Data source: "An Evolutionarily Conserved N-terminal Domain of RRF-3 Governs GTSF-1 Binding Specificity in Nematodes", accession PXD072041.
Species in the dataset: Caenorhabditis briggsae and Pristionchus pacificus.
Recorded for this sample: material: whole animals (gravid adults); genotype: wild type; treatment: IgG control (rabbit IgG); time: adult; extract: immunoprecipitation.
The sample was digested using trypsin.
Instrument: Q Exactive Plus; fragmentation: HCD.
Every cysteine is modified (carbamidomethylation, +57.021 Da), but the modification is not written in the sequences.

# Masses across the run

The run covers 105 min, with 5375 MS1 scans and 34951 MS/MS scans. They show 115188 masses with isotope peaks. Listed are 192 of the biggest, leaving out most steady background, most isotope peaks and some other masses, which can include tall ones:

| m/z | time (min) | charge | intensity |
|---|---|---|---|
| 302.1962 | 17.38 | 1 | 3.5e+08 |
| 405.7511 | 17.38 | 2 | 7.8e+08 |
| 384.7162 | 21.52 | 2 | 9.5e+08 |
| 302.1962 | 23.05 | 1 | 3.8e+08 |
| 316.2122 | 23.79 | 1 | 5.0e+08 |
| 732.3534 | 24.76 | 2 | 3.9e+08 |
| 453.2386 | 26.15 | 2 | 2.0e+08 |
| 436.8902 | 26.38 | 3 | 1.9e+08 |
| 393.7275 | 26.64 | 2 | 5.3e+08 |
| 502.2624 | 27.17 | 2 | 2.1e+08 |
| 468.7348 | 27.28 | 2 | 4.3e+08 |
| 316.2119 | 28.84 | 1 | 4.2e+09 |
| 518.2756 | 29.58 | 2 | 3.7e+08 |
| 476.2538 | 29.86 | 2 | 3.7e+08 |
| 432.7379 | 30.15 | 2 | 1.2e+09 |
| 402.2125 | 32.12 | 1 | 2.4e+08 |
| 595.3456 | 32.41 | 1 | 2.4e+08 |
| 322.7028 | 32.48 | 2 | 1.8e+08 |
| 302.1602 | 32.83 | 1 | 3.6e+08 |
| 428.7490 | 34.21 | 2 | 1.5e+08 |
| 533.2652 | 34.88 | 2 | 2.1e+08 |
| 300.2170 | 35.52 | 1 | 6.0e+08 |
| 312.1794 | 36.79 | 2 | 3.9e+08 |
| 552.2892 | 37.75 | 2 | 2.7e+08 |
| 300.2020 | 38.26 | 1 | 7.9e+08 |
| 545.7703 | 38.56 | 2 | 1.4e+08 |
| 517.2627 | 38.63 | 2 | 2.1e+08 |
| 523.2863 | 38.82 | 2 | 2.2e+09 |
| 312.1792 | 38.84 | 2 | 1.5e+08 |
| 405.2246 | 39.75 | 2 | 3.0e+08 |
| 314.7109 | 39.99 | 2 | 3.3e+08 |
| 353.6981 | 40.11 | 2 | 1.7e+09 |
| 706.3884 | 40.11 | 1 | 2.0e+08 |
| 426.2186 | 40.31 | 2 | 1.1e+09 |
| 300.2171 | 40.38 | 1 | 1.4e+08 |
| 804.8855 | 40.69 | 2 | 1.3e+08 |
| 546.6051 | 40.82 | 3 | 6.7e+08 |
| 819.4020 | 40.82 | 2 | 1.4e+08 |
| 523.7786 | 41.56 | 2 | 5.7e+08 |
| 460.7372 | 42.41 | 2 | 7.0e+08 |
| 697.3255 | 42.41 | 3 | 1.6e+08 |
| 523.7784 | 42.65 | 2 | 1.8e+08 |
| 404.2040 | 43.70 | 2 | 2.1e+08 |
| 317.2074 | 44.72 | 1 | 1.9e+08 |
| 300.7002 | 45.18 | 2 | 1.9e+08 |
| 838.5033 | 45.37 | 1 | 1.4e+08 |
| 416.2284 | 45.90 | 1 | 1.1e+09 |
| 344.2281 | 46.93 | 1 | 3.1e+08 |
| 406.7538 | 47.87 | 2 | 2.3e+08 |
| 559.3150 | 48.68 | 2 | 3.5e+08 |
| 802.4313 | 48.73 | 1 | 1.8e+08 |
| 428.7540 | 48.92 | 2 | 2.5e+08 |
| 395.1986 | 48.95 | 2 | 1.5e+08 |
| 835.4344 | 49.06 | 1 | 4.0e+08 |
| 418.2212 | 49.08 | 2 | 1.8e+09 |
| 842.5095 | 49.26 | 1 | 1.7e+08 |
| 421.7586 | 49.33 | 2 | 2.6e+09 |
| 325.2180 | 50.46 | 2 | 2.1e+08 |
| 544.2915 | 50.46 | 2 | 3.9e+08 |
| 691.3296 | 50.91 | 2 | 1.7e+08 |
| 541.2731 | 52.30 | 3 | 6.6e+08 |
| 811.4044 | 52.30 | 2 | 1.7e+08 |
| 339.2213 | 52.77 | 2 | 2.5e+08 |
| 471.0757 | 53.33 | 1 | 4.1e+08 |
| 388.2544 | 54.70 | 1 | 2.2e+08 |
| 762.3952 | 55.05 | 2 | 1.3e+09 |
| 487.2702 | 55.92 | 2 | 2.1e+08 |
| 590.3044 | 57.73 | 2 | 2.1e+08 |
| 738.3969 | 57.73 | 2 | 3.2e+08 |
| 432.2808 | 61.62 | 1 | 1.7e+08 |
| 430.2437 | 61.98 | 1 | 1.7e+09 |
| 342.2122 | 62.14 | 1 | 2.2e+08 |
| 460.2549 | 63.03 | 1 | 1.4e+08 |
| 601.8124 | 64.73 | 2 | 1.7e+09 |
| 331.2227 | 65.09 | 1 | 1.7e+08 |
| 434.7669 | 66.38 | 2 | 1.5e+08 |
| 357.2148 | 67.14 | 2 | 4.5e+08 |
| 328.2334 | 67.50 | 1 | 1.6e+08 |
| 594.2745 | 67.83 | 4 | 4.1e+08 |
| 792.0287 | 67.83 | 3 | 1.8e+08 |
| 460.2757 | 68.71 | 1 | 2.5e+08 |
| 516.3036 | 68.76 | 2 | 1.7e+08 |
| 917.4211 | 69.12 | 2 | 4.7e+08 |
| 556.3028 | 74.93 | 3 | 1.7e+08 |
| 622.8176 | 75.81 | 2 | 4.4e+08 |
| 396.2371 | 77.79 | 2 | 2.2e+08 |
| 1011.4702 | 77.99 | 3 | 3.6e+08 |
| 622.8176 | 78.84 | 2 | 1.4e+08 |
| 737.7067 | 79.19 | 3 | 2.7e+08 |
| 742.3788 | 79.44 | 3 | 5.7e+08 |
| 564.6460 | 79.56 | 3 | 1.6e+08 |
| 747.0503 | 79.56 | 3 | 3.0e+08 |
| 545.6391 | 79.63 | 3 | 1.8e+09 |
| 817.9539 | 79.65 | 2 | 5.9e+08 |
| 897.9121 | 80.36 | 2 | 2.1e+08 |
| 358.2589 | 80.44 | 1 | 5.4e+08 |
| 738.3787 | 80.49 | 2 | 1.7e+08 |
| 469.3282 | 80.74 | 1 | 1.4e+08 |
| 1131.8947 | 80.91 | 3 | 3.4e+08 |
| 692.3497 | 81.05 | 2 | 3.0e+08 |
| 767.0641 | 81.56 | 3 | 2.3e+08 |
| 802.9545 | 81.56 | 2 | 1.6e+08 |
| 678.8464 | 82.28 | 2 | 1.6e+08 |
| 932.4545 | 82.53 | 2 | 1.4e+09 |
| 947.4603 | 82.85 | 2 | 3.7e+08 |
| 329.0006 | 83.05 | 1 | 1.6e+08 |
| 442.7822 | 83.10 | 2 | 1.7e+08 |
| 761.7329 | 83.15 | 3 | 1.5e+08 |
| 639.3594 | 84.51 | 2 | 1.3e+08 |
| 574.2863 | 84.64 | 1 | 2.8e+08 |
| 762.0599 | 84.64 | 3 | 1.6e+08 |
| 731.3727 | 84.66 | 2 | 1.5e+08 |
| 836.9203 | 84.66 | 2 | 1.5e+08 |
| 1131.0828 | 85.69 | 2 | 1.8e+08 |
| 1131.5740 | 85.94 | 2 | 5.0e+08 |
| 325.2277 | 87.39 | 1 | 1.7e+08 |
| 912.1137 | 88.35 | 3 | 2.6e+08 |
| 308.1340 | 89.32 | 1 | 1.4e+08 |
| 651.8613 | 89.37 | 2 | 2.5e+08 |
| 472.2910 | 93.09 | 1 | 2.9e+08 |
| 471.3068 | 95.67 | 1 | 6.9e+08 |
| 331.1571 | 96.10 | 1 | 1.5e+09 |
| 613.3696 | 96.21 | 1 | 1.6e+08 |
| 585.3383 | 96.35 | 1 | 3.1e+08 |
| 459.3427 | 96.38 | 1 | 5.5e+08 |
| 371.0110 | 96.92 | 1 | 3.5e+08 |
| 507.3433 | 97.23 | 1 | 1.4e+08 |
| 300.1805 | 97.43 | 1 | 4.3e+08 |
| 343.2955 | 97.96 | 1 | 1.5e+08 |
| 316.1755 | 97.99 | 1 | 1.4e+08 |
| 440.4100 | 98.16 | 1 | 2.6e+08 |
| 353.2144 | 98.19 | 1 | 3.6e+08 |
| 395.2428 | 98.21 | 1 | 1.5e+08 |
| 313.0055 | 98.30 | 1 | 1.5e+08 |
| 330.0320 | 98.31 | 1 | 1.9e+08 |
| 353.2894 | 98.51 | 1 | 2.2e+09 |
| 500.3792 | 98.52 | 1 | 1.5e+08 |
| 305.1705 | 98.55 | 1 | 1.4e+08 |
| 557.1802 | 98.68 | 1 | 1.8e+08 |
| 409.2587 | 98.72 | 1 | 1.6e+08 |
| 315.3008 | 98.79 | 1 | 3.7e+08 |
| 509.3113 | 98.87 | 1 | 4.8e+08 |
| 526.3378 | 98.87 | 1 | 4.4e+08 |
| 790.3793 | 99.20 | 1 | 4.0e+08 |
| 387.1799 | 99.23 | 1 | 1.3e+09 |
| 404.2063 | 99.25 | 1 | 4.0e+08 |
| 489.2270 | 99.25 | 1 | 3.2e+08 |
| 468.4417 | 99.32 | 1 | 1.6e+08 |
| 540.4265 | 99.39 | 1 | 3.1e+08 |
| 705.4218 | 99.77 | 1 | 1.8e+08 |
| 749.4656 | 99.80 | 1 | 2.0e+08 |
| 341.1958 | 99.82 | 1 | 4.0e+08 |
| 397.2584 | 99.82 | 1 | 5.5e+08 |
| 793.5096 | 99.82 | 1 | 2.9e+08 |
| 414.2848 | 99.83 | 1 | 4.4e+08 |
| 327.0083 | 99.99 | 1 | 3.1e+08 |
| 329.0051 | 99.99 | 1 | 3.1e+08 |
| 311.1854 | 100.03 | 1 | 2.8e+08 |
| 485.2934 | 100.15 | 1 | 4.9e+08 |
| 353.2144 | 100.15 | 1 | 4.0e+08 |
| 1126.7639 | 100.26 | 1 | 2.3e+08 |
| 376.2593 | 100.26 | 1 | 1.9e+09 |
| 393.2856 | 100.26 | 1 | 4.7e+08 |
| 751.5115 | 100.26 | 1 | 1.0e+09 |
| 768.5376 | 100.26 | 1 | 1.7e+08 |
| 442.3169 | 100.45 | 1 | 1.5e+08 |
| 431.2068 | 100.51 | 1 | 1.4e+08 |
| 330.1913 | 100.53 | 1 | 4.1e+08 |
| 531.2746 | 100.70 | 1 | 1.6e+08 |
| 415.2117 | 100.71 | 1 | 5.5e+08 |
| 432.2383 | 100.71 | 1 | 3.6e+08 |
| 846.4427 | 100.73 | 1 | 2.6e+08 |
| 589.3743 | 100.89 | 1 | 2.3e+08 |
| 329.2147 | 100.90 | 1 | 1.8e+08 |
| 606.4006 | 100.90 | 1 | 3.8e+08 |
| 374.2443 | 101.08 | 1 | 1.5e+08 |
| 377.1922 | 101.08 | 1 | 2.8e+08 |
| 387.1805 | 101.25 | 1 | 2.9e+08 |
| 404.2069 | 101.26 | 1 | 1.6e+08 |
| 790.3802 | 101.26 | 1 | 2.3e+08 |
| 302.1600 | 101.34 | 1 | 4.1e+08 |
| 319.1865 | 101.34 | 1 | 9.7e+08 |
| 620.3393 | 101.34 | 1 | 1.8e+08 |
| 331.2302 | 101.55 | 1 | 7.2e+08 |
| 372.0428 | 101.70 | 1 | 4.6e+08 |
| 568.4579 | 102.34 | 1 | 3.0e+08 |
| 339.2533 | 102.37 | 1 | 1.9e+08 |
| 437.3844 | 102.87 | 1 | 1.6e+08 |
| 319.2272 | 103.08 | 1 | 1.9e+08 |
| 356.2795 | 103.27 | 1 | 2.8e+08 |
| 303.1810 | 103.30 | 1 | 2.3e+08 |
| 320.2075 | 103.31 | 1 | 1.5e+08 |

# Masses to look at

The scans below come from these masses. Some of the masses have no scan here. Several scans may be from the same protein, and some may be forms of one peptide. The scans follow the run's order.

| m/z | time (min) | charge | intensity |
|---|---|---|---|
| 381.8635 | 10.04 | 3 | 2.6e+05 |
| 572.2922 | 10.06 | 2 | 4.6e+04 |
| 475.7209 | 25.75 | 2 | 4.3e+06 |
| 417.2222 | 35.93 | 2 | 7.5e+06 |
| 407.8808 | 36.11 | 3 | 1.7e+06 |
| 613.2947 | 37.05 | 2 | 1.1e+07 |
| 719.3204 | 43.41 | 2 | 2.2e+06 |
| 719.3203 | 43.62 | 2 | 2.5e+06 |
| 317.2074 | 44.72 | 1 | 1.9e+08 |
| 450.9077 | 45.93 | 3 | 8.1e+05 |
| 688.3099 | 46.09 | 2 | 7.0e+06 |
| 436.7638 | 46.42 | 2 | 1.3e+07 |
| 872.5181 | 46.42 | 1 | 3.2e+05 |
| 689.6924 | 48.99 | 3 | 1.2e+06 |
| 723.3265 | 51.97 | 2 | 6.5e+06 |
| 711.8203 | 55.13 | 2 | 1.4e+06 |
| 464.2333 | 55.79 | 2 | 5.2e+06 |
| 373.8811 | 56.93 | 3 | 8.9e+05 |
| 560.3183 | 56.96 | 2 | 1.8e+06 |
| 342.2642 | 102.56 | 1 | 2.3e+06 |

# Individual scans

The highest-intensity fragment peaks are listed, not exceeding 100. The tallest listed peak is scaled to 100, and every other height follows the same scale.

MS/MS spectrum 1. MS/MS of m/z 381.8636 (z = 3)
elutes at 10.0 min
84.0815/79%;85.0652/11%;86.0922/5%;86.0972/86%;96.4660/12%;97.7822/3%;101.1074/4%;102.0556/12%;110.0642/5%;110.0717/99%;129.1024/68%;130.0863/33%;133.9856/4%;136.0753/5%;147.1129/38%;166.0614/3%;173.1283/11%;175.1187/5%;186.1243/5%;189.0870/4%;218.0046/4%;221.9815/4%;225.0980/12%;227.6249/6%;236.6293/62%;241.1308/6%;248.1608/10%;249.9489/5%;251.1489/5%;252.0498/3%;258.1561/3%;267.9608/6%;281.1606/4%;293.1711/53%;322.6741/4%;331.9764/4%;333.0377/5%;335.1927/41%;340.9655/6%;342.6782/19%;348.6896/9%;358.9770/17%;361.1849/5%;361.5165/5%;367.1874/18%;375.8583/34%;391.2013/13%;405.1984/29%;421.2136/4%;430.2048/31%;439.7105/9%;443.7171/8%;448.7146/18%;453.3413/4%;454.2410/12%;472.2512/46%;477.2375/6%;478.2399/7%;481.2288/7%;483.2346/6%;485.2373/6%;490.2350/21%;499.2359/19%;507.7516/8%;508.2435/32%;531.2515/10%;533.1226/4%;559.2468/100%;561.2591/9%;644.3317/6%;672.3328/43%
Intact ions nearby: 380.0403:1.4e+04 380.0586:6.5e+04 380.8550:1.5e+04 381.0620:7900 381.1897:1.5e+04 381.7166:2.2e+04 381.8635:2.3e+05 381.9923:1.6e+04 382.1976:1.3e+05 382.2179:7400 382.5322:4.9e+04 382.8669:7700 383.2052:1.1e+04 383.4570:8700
Fragment ions:
imm K-NH3	84.08
imm L/I	86.10
imm K	101.11
imm E	102.06
imm H	110.07
y1-H2O	129.10
y1-NH3	130.09
y1	147.11
int. ST	189.09
int. HS	225.10
y4-H2O^2	227.62
y4^2	236.63
b2-NH3	241.13
y2	248.16
int. IH	251.15
b2	258.16
y5^2	293.17
y3	335.19
y6-H2O^2	348.69
precursor-H2O^3	375.86
b7^2	405.20
b4	430.20
b8-H2O^2	439.71
y8^2	443.72
b8^2	448.71
y4-H2O	454.24
y4	472.25
b9-H2O^2	490.24
b9^2	499.24
a5	531.25
b5	559.25
a6	644.33
b6	672.33
Rank 1: TRGDEIHSTK [99%]

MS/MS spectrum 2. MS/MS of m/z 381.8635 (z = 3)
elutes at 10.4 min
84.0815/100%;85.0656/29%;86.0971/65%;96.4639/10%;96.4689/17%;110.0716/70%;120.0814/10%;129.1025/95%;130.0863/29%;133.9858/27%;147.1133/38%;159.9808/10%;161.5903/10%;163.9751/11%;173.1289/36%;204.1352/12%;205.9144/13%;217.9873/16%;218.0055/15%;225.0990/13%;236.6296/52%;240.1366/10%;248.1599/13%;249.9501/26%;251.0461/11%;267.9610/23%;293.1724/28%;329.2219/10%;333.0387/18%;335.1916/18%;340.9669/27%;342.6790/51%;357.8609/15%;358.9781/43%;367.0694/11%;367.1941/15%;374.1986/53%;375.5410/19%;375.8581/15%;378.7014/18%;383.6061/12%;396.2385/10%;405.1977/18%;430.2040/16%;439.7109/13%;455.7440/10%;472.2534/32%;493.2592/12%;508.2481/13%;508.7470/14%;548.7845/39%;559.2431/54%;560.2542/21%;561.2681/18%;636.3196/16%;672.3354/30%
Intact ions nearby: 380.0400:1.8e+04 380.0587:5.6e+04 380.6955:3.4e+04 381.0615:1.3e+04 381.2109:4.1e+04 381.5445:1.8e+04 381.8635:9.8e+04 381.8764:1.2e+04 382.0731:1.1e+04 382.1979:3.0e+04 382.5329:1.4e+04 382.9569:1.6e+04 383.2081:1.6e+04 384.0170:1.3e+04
The same precursor as scan 1 and at about the same time. Shared peaks include that scan's b6, b7^2, y1, y2, y3, y4, y4^2 and y5^2.
Fragment ions:
imm K-NH3	84.08
imm L/I	86.10
imm H	110.07
y1-H2O	129.10
y1-NH3	130.09
y1	147.11
y4^2	236.63
y2	248.16
y5^2	293.17
y3	335.19
precursor-H2O^3	375.86
b7^2	405.20
b4	430.20
b8-H2O^2	439.71
y4	472.25
b5	559.24
b6	672.34
Rank 1: TRGDEIHSTK [99%]

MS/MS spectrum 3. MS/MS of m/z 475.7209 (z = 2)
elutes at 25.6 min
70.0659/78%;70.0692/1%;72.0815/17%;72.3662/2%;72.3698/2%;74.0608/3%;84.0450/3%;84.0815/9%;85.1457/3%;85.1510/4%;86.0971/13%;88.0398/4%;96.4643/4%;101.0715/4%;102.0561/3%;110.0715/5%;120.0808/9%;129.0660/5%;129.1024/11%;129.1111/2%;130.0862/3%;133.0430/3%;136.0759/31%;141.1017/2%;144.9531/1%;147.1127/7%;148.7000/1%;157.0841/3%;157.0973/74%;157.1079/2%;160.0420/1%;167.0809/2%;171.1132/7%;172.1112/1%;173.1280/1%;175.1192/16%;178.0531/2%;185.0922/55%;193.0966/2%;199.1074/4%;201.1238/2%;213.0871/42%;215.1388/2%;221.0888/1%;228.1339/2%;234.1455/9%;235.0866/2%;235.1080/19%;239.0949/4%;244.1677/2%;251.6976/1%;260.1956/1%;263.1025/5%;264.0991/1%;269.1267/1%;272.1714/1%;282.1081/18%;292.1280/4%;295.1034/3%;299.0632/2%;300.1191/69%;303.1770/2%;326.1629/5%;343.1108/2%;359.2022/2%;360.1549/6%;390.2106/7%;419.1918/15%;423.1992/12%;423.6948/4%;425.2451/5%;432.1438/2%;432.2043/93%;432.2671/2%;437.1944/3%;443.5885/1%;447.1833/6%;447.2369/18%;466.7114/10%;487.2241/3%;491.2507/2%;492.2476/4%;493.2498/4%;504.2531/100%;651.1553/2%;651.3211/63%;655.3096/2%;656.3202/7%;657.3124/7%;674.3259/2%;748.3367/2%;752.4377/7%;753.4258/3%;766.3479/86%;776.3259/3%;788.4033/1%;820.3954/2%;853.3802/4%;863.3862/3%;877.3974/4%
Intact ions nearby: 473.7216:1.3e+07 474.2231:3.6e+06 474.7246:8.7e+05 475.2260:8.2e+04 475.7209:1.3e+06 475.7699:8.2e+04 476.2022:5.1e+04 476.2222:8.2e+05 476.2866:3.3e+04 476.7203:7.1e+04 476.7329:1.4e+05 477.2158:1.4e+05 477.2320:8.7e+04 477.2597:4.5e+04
Fragment ions:
imm P	70.07
imm Q-NH3	84.05
imm D	88.04
imm Q	101.07
imm F	120.08
a2	157.10
y1-H2O	157.11
b2-H2O	167.08
y1	175.12
b2	185.09
int. PD	213.09
int. DF-CO	235.11
int. DF	263.10
b3-H2O	282.11
b3	300.12
y2	303.18
y6^2	326.16
int. PDF	360.15
y3	390.21
a4	419.19
y8-H2O^2	423.20
y8-NH3^2	423.69
y8^2	432.20
b4	447.18
y4	447.24
precursor-H2O^2	466.71
y5-NH3	487.22
y5	504.25
y6	651.32
y7-H2O	748.34
y7	766.35
b8	776.33
Rank 1: SPDFGGSQR [99%]

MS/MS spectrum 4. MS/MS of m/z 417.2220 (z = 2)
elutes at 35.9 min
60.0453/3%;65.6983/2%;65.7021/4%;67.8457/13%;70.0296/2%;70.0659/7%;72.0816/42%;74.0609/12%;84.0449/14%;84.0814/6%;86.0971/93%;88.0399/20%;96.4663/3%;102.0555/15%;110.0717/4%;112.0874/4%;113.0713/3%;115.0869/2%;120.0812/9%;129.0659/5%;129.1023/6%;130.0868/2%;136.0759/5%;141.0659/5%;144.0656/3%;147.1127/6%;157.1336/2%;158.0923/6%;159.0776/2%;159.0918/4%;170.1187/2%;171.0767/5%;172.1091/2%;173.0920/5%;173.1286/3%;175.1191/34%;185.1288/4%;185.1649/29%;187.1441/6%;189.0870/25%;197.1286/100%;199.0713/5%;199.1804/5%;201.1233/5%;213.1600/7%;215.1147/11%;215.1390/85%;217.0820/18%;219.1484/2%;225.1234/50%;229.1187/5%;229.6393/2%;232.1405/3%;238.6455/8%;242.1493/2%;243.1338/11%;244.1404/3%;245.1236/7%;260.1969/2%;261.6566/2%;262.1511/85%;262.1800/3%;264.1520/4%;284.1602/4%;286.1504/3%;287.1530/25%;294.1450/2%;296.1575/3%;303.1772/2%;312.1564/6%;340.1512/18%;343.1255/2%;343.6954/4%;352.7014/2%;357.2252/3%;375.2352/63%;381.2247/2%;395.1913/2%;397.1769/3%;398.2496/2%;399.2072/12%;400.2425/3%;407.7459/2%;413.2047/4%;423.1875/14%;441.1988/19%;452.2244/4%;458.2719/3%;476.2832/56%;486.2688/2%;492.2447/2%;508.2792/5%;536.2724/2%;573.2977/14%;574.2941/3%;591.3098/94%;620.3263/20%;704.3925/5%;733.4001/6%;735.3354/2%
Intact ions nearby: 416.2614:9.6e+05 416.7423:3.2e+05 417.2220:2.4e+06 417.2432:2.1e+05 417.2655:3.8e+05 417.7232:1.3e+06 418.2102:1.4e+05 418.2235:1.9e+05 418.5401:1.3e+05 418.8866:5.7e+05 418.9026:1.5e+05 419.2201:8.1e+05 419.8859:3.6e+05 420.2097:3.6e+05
Fragment ions:
imm S	60.05
imm T	74.06
imm E-H2O	84.04
imm L/I	86.10
imm D	88.04
a1	102.06
imm R-NH3	112.09
y1-NH3	158.09
int. LS-CO	173.13
y1	175.12
int. DT-CO	189.09
int. DT-H2O	199.07
int. LS	201.12
a2	215.14
int. DT	217.08
b2-H2O	225.12
int. LD	229.12
y4-H2O^2	229.64
y4^2	238.65
b2	243.13
y2-H2O	244.14
y2-NH3	245.12
y2	262.15
y5-H2O^2	287.15
y5^2	296.16
b3-H2O	340.15
y6-H2O^2	343.70
y6^2	352.70
y3-H2O	357.23
y3	375.24
b4-H2O	441.20
y4-H2O	458.27
y4	476.28
y5-H2O	573.30
y5	591.31
y6	704.39
Rank 1: ELDTLSR [99%]

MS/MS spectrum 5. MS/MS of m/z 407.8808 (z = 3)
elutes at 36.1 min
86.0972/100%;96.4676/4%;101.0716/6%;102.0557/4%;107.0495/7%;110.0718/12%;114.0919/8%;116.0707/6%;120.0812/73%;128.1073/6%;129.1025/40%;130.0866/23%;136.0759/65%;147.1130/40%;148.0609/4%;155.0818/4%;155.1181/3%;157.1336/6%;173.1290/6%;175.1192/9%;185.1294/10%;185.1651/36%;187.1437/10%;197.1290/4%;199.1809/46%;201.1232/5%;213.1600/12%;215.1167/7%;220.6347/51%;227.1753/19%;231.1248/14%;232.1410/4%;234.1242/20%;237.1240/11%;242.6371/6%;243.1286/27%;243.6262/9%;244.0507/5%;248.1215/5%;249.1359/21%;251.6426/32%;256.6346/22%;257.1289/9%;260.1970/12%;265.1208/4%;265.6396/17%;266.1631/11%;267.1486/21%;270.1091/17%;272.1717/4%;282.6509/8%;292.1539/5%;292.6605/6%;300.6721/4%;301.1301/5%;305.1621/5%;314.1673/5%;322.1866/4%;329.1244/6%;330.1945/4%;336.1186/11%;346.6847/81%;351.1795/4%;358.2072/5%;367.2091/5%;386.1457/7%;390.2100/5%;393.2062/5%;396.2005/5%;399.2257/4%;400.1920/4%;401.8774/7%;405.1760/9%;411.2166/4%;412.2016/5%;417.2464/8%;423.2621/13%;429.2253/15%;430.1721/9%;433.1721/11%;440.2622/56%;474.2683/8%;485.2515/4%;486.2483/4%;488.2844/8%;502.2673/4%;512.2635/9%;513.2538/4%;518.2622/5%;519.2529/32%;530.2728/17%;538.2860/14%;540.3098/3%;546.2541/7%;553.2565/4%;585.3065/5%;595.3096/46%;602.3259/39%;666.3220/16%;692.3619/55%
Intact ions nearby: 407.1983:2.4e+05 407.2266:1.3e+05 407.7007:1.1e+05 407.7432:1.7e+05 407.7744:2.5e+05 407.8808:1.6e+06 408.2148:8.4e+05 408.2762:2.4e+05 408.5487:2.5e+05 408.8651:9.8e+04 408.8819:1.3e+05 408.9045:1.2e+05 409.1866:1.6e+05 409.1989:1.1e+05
Fragment ions:
imm L/I	86.10
imm H	110.07
y1-H2O	129.10
y1-NH3	130.09
imm Y	136.08
y1	147.11
int. PG	155.08
b3^2	215.12
int. YT-CO	237.12
b2-NH3	249.14
b4-H2O^2	256.63
b4-NH3^2	257.13
y2	260.20
int. YT	265.12
b4^2	265.64
b2	266.16
int. PGD	270.11
int. HY	301.13
b5-H2O^2	305.16
b5^2	314.17
int. GDY	336.12
y6^2	346.68
b7^2	400.19
precursor-H2O^3	401.88
b3-H2O	411.22
b3-NH3	412.20
y3	423.26
b3	429.23
int. PGDY	433.17
b4-H2O	512.26
b4	530.27
y4	538.29
int. PGDYL	546.25
y5	595.31
y6	692.36
Rank 1: KHYTPGDYLK [99%]

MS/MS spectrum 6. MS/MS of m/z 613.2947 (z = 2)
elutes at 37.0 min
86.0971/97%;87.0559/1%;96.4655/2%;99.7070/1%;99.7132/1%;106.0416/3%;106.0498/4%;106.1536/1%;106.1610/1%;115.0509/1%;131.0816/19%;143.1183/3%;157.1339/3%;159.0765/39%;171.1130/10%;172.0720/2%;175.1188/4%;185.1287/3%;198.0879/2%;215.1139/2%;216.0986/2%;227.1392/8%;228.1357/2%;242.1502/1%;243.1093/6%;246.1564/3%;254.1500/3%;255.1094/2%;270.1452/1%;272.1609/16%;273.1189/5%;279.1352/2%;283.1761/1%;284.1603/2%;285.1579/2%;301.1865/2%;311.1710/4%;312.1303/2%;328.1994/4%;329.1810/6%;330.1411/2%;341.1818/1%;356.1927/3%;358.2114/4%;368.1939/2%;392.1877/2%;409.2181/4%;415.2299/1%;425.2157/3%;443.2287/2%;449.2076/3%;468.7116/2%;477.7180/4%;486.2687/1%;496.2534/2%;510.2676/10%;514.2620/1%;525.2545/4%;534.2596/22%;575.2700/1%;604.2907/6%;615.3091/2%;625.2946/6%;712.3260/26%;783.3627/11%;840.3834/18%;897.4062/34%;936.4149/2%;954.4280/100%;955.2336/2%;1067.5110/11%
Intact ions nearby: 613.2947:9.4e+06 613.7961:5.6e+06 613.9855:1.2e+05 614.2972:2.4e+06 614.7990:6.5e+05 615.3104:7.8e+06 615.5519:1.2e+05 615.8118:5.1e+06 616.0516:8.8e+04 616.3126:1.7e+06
Fragment ions:
imm L/I	86.10
int. GG-CO	87.06
int. GG	115.05
a2	131.08
int. LG-CO	143.12
int. AL-CO	157.13
b2	159.08
int. LG	171.11
int. GGG	172.07
y1	175.12
int. AL	185.13
int. GAS-H2O	198.09
int. GAS	216.10
int. LGG	228.14
int. ALG	242.15
int. GGGA	243.11
y2	246.16
b3-H2O	254.15
b3	272.16
int. GGAS	273.12
int. LGGG	285.16
a4	301.19
b4-H2O	311.17
b4	329.18
b5-H2O	368.19
y7^2	392.19
y3	409.22
a6	415.23
b6-H2O	425.22
b6	443.23
y9^2	449.21
y10-H2O^2	468.71
y10^2	477.72
a7	486.27
b7-H2O	496.25
y4	510.27
b7	514.26
y11-H2O^2	525.25
y11^2	534.26
precursor-H2O^2	604.29
y5	625.29
y6	712.33
y7	783.36
y8	840.38
y9	897.41
y10-H2O	936.41
y10	954.43
y11	1067.51
Rank 1: SALGGGASDTYAR [99%]

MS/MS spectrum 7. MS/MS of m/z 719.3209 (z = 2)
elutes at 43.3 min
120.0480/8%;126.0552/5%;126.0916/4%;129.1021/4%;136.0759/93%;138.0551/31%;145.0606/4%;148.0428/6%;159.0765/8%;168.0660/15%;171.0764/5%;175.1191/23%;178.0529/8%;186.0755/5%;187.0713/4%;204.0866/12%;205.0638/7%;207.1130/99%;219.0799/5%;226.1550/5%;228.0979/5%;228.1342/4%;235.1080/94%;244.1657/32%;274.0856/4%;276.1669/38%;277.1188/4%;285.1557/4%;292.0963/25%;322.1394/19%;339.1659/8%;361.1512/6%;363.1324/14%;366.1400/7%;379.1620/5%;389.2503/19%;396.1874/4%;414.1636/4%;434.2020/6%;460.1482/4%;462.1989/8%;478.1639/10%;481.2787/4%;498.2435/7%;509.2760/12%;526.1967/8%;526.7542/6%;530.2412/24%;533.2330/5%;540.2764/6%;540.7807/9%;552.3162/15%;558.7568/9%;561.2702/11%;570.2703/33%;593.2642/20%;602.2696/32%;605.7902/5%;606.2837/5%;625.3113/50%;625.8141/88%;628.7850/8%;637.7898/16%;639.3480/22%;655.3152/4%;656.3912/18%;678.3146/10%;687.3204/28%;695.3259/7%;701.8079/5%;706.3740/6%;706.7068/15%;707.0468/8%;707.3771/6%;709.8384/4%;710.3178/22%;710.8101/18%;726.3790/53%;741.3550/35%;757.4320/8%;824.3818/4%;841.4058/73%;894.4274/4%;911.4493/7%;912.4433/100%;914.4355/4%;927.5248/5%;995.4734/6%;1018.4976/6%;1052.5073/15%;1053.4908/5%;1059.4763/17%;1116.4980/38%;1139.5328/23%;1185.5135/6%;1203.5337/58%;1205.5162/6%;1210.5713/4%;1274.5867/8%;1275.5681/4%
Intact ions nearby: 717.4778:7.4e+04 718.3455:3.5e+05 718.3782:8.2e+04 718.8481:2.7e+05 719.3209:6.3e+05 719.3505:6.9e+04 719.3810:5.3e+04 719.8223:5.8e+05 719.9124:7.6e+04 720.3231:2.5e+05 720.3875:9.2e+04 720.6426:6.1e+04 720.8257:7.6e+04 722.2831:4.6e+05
Fragment ions:
imm Y	136.08
int. SG	145.06
int. AS	159.08
y1	175.12
int. AD	187.07
int. GM[+15.9949]	205.06
a2	207.11
int. M[+15.9949]A	219.08
b2	235.11
int. SGM[+15.9949]-H2O	274.09
y2	276.17
int. SGM[+15.9949]	292.10
b3	322.14
b4-H2O	361.15
int. ASGM[+15.9949]	363.13
b4	379.16
y3	389.25
b5-CH4SO	462.20
y9-CH4SO^2	498.24
b5	526.20
y10-CH4SO^2	526.75
y9^2	530.24
b6-CH4SO	533.23
y4	552.32
y10^2	558.76
y11-CH4SO^2	570.27
y11-H2O^2	593.26
y11^2	602.27
y12-CH4SO^2	605.79
y12-H2O^2	628.79
y12^2	637.79
y5	639.35
precursor-CH4SO^2	687.32
precursor-H2O^2	710.32
precursor-NH3^2	710.81
y6	726.38
y7-NH3	824.38
y7	841.41
y8-H2O	894.43
y8	912.44
y9-CH4SO	995.47
y10-CH4SO	1052.51
y9	1059.48
y10	1116.50
y11-CH4SO	1139.53
y11-H2O	1185.51
y11	1203.53
y12-CH4SO	1210.57
Rank 1: YASGM[+15.9949]ADSSYITR [99%]

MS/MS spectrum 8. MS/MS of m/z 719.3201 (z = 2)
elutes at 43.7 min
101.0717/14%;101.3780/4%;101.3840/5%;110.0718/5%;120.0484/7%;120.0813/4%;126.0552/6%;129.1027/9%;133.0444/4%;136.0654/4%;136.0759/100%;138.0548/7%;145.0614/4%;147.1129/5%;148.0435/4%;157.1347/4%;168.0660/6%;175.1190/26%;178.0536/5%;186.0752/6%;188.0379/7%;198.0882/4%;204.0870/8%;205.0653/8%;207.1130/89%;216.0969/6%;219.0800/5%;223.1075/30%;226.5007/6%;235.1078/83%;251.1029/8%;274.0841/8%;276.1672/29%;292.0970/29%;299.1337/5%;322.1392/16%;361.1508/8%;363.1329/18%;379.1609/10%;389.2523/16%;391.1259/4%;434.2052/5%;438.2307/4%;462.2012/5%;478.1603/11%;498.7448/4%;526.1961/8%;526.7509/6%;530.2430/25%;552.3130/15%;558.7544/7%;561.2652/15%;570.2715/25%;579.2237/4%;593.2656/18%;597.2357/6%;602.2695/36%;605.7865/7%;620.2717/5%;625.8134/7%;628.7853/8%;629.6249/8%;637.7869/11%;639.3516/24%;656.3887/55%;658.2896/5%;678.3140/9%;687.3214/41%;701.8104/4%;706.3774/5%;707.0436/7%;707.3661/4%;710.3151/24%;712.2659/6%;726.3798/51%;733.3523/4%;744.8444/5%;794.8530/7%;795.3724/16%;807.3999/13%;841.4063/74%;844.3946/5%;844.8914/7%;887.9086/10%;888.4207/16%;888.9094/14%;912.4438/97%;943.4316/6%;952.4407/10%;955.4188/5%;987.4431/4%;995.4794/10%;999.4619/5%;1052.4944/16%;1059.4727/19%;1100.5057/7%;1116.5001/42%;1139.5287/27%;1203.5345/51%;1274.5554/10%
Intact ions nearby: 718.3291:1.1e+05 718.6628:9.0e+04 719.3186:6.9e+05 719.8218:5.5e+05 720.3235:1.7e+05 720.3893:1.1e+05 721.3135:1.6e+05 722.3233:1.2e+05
The same precursor as scan 7 and at about the same time. Recurring here: scan 7's y8, y9, y9^2, y10, y10^2, y11, y11^2 and y12^2.
Fragment ions:
imm Y	136.08
int. SG	145.06
y1	175.12
int. ASG-H2O	198.09
int. GM[+15.9949]	205.07
a2	207.11
int. ASG	216.10
int. M[+15.9949]A	219.08
int. SY-CO	223.11
b2	235.11
int. SY	251.10
int. SGM[+15.9949]-H2O	274.08
y2	276.17
int. SGM[+15.9949]	292.10
b3	322.14
b4-H2O	361.15
int. ASGM[+15.9949]	363.13
b4	379.16
y3	389.25
int. GM[+15.9949]AD	391.13
b5-CH4SO	462.20
b5	526.20
y10-CH4SO^2	526.75
y9^2	530.24
y4	552.31
y10^2	558.75
y11-CH4SO^2	570.27
b6-H2O	579.22
y11-H2O^2	593.27
b6	597.24
y11^2	602.27
y12-CH4SO^2	605.79
y12-H2O^2	628.79
y12^2	637.79
y5	639.35
precursor-CH4SO^2	687.32
precursor-H2O^2	710.32
b7	712.27
y6	726.38
y7	841.41
y8	912.44
y9-CH4SO	995.48
y9	1059.47
y10	1116.50
y11-CH4SO	1139.53
y11	1203.53
y12	1274.56
Rank 1: YASGM[+15.9949]ADSSYITR [99%]

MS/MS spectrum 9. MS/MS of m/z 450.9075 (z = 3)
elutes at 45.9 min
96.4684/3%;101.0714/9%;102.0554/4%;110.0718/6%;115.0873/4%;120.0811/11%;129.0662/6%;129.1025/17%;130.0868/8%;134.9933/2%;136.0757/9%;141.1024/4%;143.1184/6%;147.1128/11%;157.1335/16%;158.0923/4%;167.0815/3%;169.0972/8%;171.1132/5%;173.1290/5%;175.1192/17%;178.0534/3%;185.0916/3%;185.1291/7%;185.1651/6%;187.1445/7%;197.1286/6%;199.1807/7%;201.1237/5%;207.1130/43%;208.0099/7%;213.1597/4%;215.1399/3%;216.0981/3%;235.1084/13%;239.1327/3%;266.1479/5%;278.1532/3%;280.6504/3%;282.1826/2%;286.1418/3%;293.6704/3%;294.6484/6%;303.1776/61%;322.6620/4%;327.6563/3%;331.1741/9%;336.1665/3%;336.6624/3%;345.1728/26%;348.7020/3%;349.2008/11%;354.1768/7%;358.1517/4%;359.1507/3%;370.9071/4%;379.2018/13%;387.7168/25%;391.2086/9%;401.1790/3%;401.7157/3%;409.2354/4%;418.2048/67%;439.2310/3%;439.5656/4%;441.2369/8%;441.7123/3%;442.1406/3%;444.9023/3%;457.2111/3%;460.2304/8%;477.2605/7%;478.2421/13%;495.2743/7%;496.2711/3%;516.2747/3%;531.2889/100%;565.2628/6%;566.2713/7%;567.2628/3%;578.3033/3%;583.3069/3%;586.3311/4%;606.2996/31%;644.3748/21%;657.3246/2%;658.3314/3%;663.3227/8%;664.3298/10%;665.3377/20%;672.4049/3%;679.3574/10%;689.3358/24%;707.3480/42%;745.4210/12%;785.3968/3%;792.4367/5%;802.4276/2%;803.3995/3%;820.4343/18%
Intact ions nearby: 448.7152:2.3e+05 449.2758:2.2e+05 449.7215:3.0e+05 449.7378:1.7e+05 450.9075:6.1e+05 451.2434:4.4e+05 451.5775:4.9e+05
Fragment ions:
imm Q	101.07
int. GA	129.07
imm Y	136.08
y1-NH3	158.09
y1	175.12
int. TL-CO	187.14
int. TL-H2O	197.13
int. YA-CO	207.11
int. TL	215.14
int. SQ	216.10
int. YA	235.11
y5^2	266.15
int. LDG	286.14
b5-H2O^2	294.65
y3	303.18
b6-H2O^2	345.17
b6^2	354.18
b3	391.21
y4-NH3	401.18
b7-H2O^2	401.72
y4	418.20
precursor-H2O^3	444.90
b4-H2O	460.23
b4	478.24
y10^2	516.27
y5	531.29
a5	578.30
b5	606.30
y6	644.37
a6	679.36
b6-H2O	689.34
b6	707.35
y7	745.42
a7	792.44
b7-H2O	802.43
b7-NH3	803.40
b7	820.43
Rank 1: RYASQTLLDGAR [99%]

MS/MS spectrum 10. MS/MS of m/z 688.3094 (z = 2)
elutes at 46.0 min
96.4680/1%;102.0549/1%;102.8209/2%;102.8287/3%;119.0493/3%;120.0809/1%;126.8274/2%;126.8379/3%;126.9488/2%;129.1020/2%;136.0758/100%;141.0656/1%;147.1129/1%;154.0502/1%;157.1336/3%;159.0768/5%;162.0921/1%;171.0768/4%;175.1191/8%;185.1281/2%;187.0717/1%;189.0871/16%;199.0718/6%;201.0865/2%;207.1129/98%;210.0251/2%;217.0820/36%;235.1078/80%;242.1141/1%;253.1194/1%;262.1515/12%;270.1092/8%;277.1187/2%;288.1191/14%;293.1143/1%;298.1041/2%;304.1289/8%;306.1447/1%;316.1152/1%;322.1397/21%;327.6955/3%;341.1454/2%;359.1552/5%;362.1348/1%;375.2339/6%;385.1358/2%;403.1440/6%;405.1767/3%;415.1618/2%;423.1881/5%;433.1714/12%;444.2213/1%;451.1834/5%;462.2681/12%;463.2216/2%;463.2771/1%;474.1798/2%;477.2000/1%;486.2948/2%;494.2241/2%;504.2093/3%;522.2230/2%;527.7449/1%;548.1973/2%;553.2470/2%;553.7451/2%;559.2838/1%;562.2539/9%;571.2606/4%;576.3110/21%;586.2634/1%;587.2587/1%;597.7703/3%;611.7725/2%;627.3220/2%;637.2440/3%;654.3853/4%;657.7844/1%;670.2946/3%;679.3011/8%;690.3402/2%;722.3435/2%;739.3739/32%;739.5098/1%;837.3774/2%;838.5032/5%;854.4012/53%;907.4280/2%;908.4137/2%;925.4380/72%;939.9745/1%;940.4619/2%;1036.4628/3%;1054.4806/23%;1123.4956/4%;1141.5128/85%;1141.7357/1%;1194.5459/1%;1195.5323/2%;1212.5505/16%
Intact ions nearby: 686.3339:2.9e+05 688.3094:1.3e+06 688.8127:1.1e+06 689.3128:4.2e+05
Fragment ions:
imm E	102.05
imm Y	136.08
int. AS-H2O	141.07
int. AS	159.08
y1	175.12
int. AD	187.07
int. SE-CO	189.09
int. SE-H2O	199.07
int. EA	201.09
a2	207.11
int. SE	217.08
b2	235.11
y2	262.15
int. ASE-H2O	270.11
int. ASE	288.12
int. EAD-H2O	298.10
b3-H2O	304.13
int. EAD	316.12
b3	322.14
int. ASEA	359.16
y3	375.23
int. SEAD	403.14
a4	423.19
b4-H2O	433.17
b4	451.18
y4	462.27
y8^2	463.22
a5	494.22
b5-H2O	504.21
b5	522.22
y9^2	527.74
y5-NH3	559.28
y10-H2O^2	562.25
y10^2	571.26
y5	576.31
y11-H2O^2	597.77
b6	637.24
precursor-H2O^2	679.30
y6-NH3	722.34
y6	739.37
y7-NH3	837.38
y7	854.40
y8-H2O	907.43
y8-NH3	908.41
y8	925.44
y9-H2O	1036.46
y9	1054.48
y10-H2O	1123.50
y10	1141.51
y11-H2O	1194.55
y11-NH3	1195.53
y11	1212.55
Rank 1: YASEADYNSLSR [99%]

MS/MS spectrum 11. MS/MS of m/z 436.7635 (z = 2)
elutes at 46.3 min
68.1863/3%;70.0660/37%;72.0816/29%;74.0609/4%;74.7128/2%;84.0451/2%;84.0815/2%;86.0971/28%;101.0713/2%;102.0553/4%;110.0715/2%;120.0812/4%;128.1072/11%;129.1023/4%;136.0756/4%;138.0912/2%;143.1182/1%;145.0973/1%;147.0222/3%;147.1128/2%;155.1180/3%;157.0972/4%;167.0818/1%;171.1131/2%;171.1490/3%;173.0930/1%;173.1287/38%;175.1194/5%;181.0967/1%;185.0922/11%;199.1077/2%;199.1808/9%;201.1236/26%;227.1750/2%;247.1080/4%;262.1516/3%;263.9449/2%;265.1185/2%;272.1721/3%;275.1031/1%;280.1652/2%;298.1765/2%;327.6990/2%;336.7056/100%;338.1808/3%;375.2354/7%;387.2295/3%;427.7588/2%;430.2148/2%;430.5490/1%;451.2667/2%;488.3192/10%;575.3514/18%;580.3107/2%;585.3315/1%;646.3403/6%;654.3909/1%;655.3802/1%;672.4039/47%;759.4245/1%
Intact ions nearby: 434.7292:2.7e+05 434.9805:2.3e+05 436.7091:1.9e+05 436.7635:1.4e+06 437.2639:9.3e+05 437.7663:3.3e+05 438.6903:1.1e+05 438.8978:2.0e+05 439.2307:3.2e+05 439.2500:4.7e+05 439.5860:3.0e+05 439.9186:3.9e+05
Fragment ions:
imm P	70.07
imm V	72.08
imm T	74.06
imm L/I	86.10
int. PS-CO	157.10
int. PS-H2O	167.08
int. TP-CO	171.11
a2	173.13
y1	175.12
int. TP-H2O	181.10
int. PS	185.09
int. TP	199.11
int. II-CO	199.18
b2	201.12
int. II	227.18
y2	262.15
b3-H2O	280.17
b3	298.18
y6-H2O^2	327.70
y6^2	336.71
y3	375.24
y7^2	387.23
precursor-H2O^2	427.76
y4	488.32
y5	575.35
y6-H2O	654.39
y6-NH3	655.38
y6	672.40
Rank 1: VTPSIISR [99%]

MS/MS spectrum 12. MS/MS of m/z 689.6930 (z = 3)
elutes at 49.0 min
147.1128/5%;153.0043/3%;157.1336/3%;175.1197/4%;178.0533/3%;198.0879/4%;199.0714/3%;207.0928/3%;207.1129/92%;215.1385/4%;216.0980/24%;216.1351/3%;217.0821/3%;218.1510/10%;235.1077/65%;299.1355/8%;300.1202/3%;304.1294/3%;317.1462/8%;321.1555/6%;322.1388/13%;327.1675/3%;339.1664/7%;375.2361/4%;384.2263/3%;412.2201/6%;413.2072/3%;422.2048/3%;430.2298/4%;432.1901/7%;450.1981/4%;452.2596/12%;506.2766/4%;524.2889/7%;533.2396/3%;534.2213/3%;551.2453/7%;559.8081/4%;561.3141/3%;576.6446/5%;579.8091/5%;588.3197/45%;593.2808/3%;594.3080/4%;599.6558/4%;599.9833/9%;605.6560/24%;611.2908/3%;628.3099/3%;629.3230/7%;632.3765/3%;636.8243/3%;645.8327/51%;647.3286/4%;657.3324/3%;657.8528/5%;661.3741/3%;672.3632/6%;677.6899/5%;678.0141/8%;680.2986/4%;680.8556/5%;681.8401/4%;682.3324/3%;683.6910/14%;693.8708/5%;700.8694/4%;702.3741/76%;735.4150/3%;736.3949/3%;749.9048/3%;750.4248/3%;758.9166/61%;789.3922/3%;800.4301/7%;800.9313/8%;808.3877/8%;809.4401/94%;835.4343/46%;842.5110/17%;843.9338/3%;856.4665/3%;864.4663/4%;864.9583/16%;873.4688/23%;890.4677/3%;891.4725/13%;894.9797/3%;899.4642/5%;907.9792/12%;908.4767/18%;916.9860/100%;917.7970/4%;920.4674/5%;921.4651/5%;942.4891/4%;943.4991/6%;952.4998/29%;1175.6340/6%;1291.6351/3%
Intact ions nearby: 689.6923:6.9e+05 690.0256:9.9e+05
Fragment ions:
y1	147.11
int. SQ-H2O	198.09
a2	207.11
int. TL	215.14
int. SQ	216.10
y2	218.15
b2	235.11
int. SQT-H2O	299.14
b3-H2O	304.13
int. SQT	317.15
b3	322.14
int. PGPS	339.17
a4	422.20
int. SQTL	430.23
b4-H2O	432.19
b4	450.20
y4	452.26
y10^2	524.29
b5-H2O	533.24
b5-NH3	534.22
b5	551.25
y11^2	559.81
y12^2	588.32
y13-H2O^2	636.82
y13^2	645.83
b13-NH3^2	657.33
precursor-H2O^3	683.69
y14^2	702.37
y15-H2O^2	749.90
y15^2	758.92
y16-H2O^2	800.43
y16-NH3^2	800.93
y16^2	809.44
y17-H2O^2	864.47
y17-NH3^2	864.96
y17^2	873.47
y9	891.47
y18-H2O^2	907.98
y18-NH3^2	908.48
y18^2	916.99
y19-H2O^2	943.50
y19^2	952.50
y12	1175.63
Rank 1: YASQTLLDGARPGPSTPHAK [99%]

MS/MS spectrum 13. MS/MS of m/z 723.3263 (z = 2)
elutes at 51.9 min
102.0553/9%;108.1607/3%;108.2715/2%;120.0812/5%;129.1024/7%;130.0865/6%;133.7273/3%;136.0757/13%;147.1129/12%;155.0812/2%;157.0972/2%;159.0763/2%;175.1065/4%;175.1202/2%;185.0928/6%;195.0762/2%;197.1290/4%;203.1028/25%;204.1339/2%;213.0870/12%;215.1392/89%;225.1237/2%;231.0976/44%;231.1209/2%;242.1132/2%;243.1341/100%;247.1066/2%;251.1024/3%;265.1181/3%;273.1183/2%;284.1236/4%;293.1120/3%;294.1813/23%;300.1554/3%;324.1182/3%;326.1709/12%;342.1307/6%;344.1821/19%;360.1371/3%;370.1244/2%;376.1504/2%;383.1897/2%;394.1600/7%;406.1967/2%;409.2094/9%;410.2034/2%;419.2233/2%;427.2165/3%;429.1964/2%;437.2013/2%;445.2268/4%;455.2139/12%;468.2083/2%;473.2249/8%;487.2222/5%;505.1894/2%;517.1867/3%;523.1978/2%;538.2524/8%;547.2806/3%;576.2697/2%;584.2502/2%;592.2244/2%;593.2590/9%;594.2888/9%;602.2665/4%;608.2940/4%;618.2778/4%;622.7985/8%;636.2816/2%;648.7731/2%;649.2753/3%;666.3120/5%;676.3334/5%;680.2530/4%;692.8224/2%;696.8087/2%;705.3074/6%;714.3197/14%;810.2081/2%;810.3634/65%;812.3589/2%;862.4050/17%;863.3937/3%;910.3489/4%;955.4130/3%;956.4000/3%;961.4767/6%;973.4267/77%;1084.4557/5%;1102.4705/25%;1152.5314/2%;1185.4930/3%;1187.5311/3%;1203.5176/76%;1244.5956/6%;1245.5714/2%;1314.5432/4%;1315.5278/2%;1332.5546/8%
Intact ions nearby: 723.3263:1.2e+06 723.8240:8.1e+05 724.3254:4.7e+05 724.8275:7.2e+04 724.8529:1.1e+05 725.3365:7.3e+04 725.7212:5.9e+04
Fragment ions:
imm E	102.06
imm F	120.08
y1-H2O	129.10
y1-NH3	130.09
imm Y	136.08
y1	147.11
int. ET-CO	203.10
int. ET-H2O	213.09
a2	215.14
b2-H2O	225.12
int. ET	231.10
b2	243.13
int. YS	251.10
int. EY-CO	265.12
int. SGQ	273.12
int. EY	293.11
y2	294.18
b3-H2O	326.17
b3	344.18
int. TEY-H2O	376.15
int. TEY	394.16
y3	409.21
a4	445.23
b4-H2O	455.21
b4	473.22
y8^2	487.22
y4	538.25
y10-H2O^2	593.26
y10^2	602.27
b5-H2O	618.28
y5	666.31
b6-H2O	705.31
precursor-H2O^2	714.32
y7	810.36
y8-H2O	955.41
y8-NH3	956.40
y8	973.43
y9-H2O	1084.46
y9	1102.47
y10	1203.52
y11-H2O	1314.54
y11-NH3	1315.53
y11	1332.55
Rank 1: LETEYSGQEDFK [99%]

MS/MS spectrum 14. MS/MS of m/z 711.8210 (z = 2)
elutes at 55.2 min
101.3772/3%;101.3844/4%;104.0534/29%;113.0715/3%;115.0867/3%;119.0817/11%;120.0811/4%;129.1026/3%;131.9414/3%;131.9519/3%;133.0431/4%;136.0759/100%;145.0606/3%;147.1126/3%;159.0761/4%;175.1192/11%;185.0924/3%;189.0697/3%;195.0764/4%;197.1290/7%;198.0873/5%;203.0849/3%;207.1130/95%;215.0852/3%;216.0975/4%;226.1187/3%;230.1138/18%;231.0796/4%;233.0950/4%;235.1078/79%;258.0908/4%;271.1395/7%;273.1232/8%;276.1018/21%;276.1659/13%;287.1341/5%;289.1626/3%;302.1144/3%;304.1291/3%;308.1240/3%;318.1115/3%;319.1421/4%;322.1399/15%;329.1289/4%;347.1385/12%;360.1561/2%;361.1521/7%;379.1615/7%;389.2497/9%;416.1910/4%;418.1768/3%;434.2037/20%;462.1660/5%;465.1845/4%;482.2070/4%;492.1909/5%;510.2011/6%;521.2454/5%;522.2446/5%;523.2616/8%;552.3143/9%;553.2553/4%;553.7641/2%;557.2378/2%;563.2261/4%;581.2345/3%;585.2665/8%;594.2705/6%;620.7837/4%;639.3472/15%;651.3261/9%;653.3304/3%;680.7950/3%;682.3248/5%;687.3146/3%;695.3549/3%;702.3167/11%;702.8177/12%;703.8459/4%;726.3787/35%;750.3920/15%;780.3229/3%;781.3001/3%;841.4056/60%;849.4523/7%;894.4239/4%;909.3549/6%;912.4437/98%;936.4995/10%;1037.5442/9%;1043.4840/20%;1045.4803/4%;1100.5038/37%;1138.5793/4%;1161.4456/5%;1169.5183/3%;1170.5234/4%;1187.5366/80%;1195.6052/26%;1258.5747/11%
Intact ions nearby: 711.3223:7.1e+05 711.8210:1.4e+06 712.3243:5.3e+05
Fragment ions:
imm M	104.05
imm Y	136.08
int. SG	145.06
int. AS	159.08
y1	175.12
int. GM	189.07
int. ASG-H2O	198.09
int. MA	203.08
a2	207.11
int. ASG	216.10
b2	235.11
int. SGM-H2O	258.09
int. SGM	276.10
y2	276.17
b3-H2O	304.13
int. MAD	318.11
b3	322.14
int. ASGM	347.14
b4-H2O	361.15
b4	379.16
y3	389.25
a5	482.21
b5-H2O	492.19
b5	510.20
y9^2	522.24
y4	552.31
b6-H2O	563.23
b6	581.23
y11-H2O^2	585.27
y11^2	594.27
y12-H2O^2	620.78
y5	639.35
precursor-H2O^2	702.32
precursor-H2O^2+i	702.82
y6	726.38
y7	841.41
y8-H2O	894.42
y8	912.44
y9	1043.48
y10	1100.50
y11-H2O	1169.52
y11-H2O+i	1170.52
y11	1187.54
y12	1258.57
Rank 1: YASGMADSSYITR via the M+1 peak [90%]

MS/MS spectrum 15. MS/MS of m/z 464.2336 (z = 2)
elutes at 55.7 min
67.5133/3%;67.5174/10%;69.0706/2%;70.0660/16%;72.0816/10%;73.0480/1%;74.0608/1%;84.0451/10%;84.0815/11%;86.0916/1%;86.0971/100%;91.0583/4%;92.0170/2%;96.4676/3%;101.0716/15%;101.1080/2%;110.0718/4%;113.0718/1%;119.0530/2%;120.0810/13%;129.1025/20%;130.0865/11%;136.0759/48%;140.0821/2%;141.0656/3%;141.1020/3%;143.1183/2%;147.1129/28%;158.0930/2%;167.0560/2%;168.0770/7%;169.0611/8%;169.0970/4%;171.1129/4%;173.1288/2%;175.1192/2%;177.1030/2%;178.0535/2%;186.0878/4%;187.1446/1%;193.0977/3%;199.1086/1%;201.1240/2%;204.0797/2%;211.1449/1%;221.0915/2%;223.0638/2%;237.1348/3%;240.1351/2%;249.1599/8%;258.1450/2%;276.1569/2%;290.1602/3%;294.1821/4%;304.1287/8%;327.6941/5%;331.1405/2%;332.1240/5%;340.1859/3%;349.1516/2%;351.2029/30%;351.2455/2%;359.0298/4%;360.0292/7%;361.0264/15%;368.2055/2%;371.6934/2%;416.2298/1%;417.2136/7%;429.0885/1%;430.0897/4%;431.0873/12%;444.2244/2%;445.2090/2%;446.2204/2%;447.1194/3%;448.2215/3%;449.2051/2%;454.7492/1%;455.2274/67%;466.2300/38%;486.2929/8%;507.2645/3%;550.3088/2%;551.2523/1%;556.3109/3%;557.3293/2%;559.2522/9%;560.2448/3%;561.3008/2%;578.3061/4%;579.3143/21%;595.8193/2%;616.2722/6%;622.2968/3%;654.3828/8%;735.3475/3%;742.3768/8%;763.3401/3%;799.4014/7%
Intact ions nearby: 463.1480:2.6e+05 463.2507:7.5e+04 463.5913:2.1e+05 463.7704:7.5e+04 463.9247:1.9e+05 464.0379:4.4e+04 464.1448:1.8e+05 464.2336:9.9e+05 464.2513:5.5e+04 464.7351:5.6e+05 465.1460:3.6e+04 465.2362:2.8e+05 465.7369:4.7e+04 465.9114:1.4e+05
Fragment ions:
imm Q-NH3	84.05
imm K-NH3	84.08
imm L/I	86.10
a1	101.07
imm K	101.11
imm F	120.08
y1-H2O	129.10
y1-NH3	130.09
imm Y	136.08
y1	147.11
a2	158.09
b2-H2O	168.08
b2-NH3	169.06
b2	186.09
int. GY-CO	193.10
int. GY	221.09
y5^2	290.16
y2	294.18
b3-H2O	331.14
b3-NH3	332.12
b3	349.15
y3	351.20
y6^2	371.69
b4-H2O	444.22
b4-NH3	445.21
y4-H2O	448.22
y4-NH3	449.21
precursor-H2O^2	455.23
y4	466.23
b5-H2O	559.25
y5-H2O	561.30
y5	579.31
b6-H2O	616.27
y6	742.38
b7-H2O	763.34
y7	799.40
Rank 1: QGYIDGFK [99%]

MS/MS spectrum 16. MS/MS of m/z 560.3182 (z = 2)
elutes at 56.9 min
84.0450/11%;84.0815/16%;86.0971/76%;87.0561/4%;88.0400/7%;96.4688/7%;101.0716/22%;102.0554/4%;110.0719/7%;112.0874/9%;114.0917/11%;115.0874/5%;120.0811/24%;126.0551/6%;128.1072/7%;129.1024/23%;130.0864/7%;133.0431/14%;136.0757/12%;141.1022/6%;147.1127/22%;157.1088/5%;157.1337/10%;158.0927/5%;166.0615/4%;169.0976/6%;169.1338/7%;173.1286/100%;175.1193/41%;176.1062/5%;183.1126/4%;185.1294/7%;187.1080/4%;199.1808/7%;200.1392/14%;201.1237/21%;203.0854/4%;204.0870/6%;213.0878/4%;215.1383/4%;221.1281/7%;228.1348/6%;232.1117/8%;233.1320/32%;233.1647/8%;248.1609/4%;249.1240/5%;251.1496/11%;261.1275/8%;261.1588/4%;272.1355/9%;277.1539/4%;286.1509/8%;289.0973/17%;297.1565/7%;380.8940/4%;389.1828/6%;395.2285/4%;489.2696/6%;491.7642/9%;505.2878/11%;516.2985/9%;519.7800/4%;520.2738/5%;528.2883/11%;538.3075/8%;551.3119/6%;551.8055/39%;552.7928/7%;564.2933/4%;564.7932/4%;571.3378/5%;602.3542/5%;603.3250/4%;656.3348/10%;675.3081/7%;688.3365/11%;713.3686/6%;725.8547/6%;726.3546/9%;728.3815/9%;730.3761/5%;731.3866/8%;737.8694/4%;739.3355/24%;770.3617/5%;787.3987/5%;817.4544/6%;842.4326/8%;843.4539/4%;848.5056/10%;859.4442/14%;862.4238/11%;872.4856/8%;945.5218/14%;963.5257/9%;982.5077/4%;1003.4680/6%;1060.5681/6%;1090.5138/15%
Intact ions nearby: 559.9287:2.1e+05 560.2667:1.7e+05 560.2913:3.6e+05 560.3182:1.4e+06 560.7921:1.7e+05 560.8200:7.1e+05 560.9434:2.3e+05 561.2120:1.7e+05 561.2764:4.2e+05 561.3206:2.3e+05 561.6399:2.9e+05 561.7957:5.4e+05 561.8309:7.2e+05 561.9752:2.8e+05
Fragment ions:
imm Q-NH3	84.05
imm L/I	86.10
imm D	88.04
imm Q	101.07
imm R-NH3	112.09
imm F	120.08
y1-H2O	157.11
y1-NH3	158.09
y1	175.12
b2	272.14
y2-NH3	286.15
precursor-H2O^2	551.31
precursor-NH3^2	551.81
b5	603.33
b7	817.45
y7	848.51
b8	945.52
y8	963.53
Rank 1: RDAIFTLQR [98%]

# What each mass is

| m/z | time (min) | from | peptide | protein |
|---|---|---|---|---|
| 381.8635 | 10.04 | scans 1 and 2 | TRGDEIHSTK | Fibronectin type-III domain-containing protein (A0A8R1UDF7) |
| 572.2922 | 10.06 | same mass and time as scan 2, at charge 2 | TRGDEIHSTK | Fibronectin type-III domain-containing protein (A0A8R1UDF7) |
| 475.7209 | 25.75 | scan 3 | SPDFGGSQR | Fibronectin type-III domain-containing protein (A0A8R1UDF7) |
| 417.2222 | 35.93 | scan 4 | ELDTLSR | Fibronectin type-III domain-containing protein (A0A8R1UDF7) |
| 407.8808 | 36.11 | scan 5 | KHYTPGDYLK | Fibronectin type-III domain-containing protein (A0A8R1UDF7) |
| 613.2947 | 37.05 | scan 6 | SALGGGASDTYAR | Fibronectin type-III domain-containing protein (A0A8R1UDF7) |
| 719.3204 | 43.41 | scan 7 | YASGM[+15.9949]ADSSYITR | Fibronectin type-III domain-containing protein (A0A8R1UDF7) |
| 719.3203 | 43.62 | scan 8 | YASGM[+15.9949]ADSSYITR | Fibronectin type-III domain-containing protein (A0A8R1UDF7) |
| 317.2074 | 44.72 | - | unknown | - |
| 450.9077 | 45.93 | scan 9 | RYASQTLLDGAR | Fibronectin type-III domain-containing protein (A0A8R1UDF7) |
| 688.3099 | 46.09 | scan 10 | YASEADYNSLSR | Fibronectin type-III domain-containing protein (A0A8R1UDF7) |
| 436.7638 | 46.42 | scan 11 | VTPSIISR | Fibronectin type-III domain-containing protein (A0A8R1UDF7) |
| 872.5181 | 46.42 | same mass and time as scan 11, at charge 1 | VTPSIISR | Fibronectin type-III domain-containing protein (A0A8R1UDF7) |
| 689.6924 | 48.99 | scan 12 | YASQTLLDGARPGPSTPHAK | Fibronectin type-III domain-containing protein (A0A8R1UDF7) |
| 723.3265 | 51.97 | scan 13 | LETEYSGQEDFK | Fibronectin type-III domain-containing protein (A0A8R1UDF7) |
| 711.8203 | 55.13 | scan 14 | YASGMADSSYITR via the M+1 peak | Fibronectin type-III domain-containing protein (A0A8R1UDF7) |
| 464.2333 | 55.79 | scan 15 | QGYIDGFK | Fibronectin type-III domain-containing protein (A0A8R1UDF7) |
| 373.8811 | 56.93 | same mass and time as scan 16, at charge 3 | RDAIFTLQR | Fibronectin type-III domain-containing protein (A0A8R1UDF7) |
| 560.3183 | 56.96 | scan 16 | RDAIFTLQR | Fibronectin type-III domain-containing protein (A0A8R1UDF7) |
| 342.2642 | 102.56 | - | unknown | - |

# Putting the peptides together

- Scans 1, 2, 3, 4, 5, 6, 7, 8, 9, 10, 11, 12, 13, 14, 15 and 16: 13 peptides of Fibronectin type-III domain-containing protein (WBGene00107389, A0A8R1UDF7, Pristionchus pacificus). These scans cover residues 3942-3969, 4004-4013, 4052-4073, 4099-4111, 4117-4129 and 4144-4189 of its 4352 residues.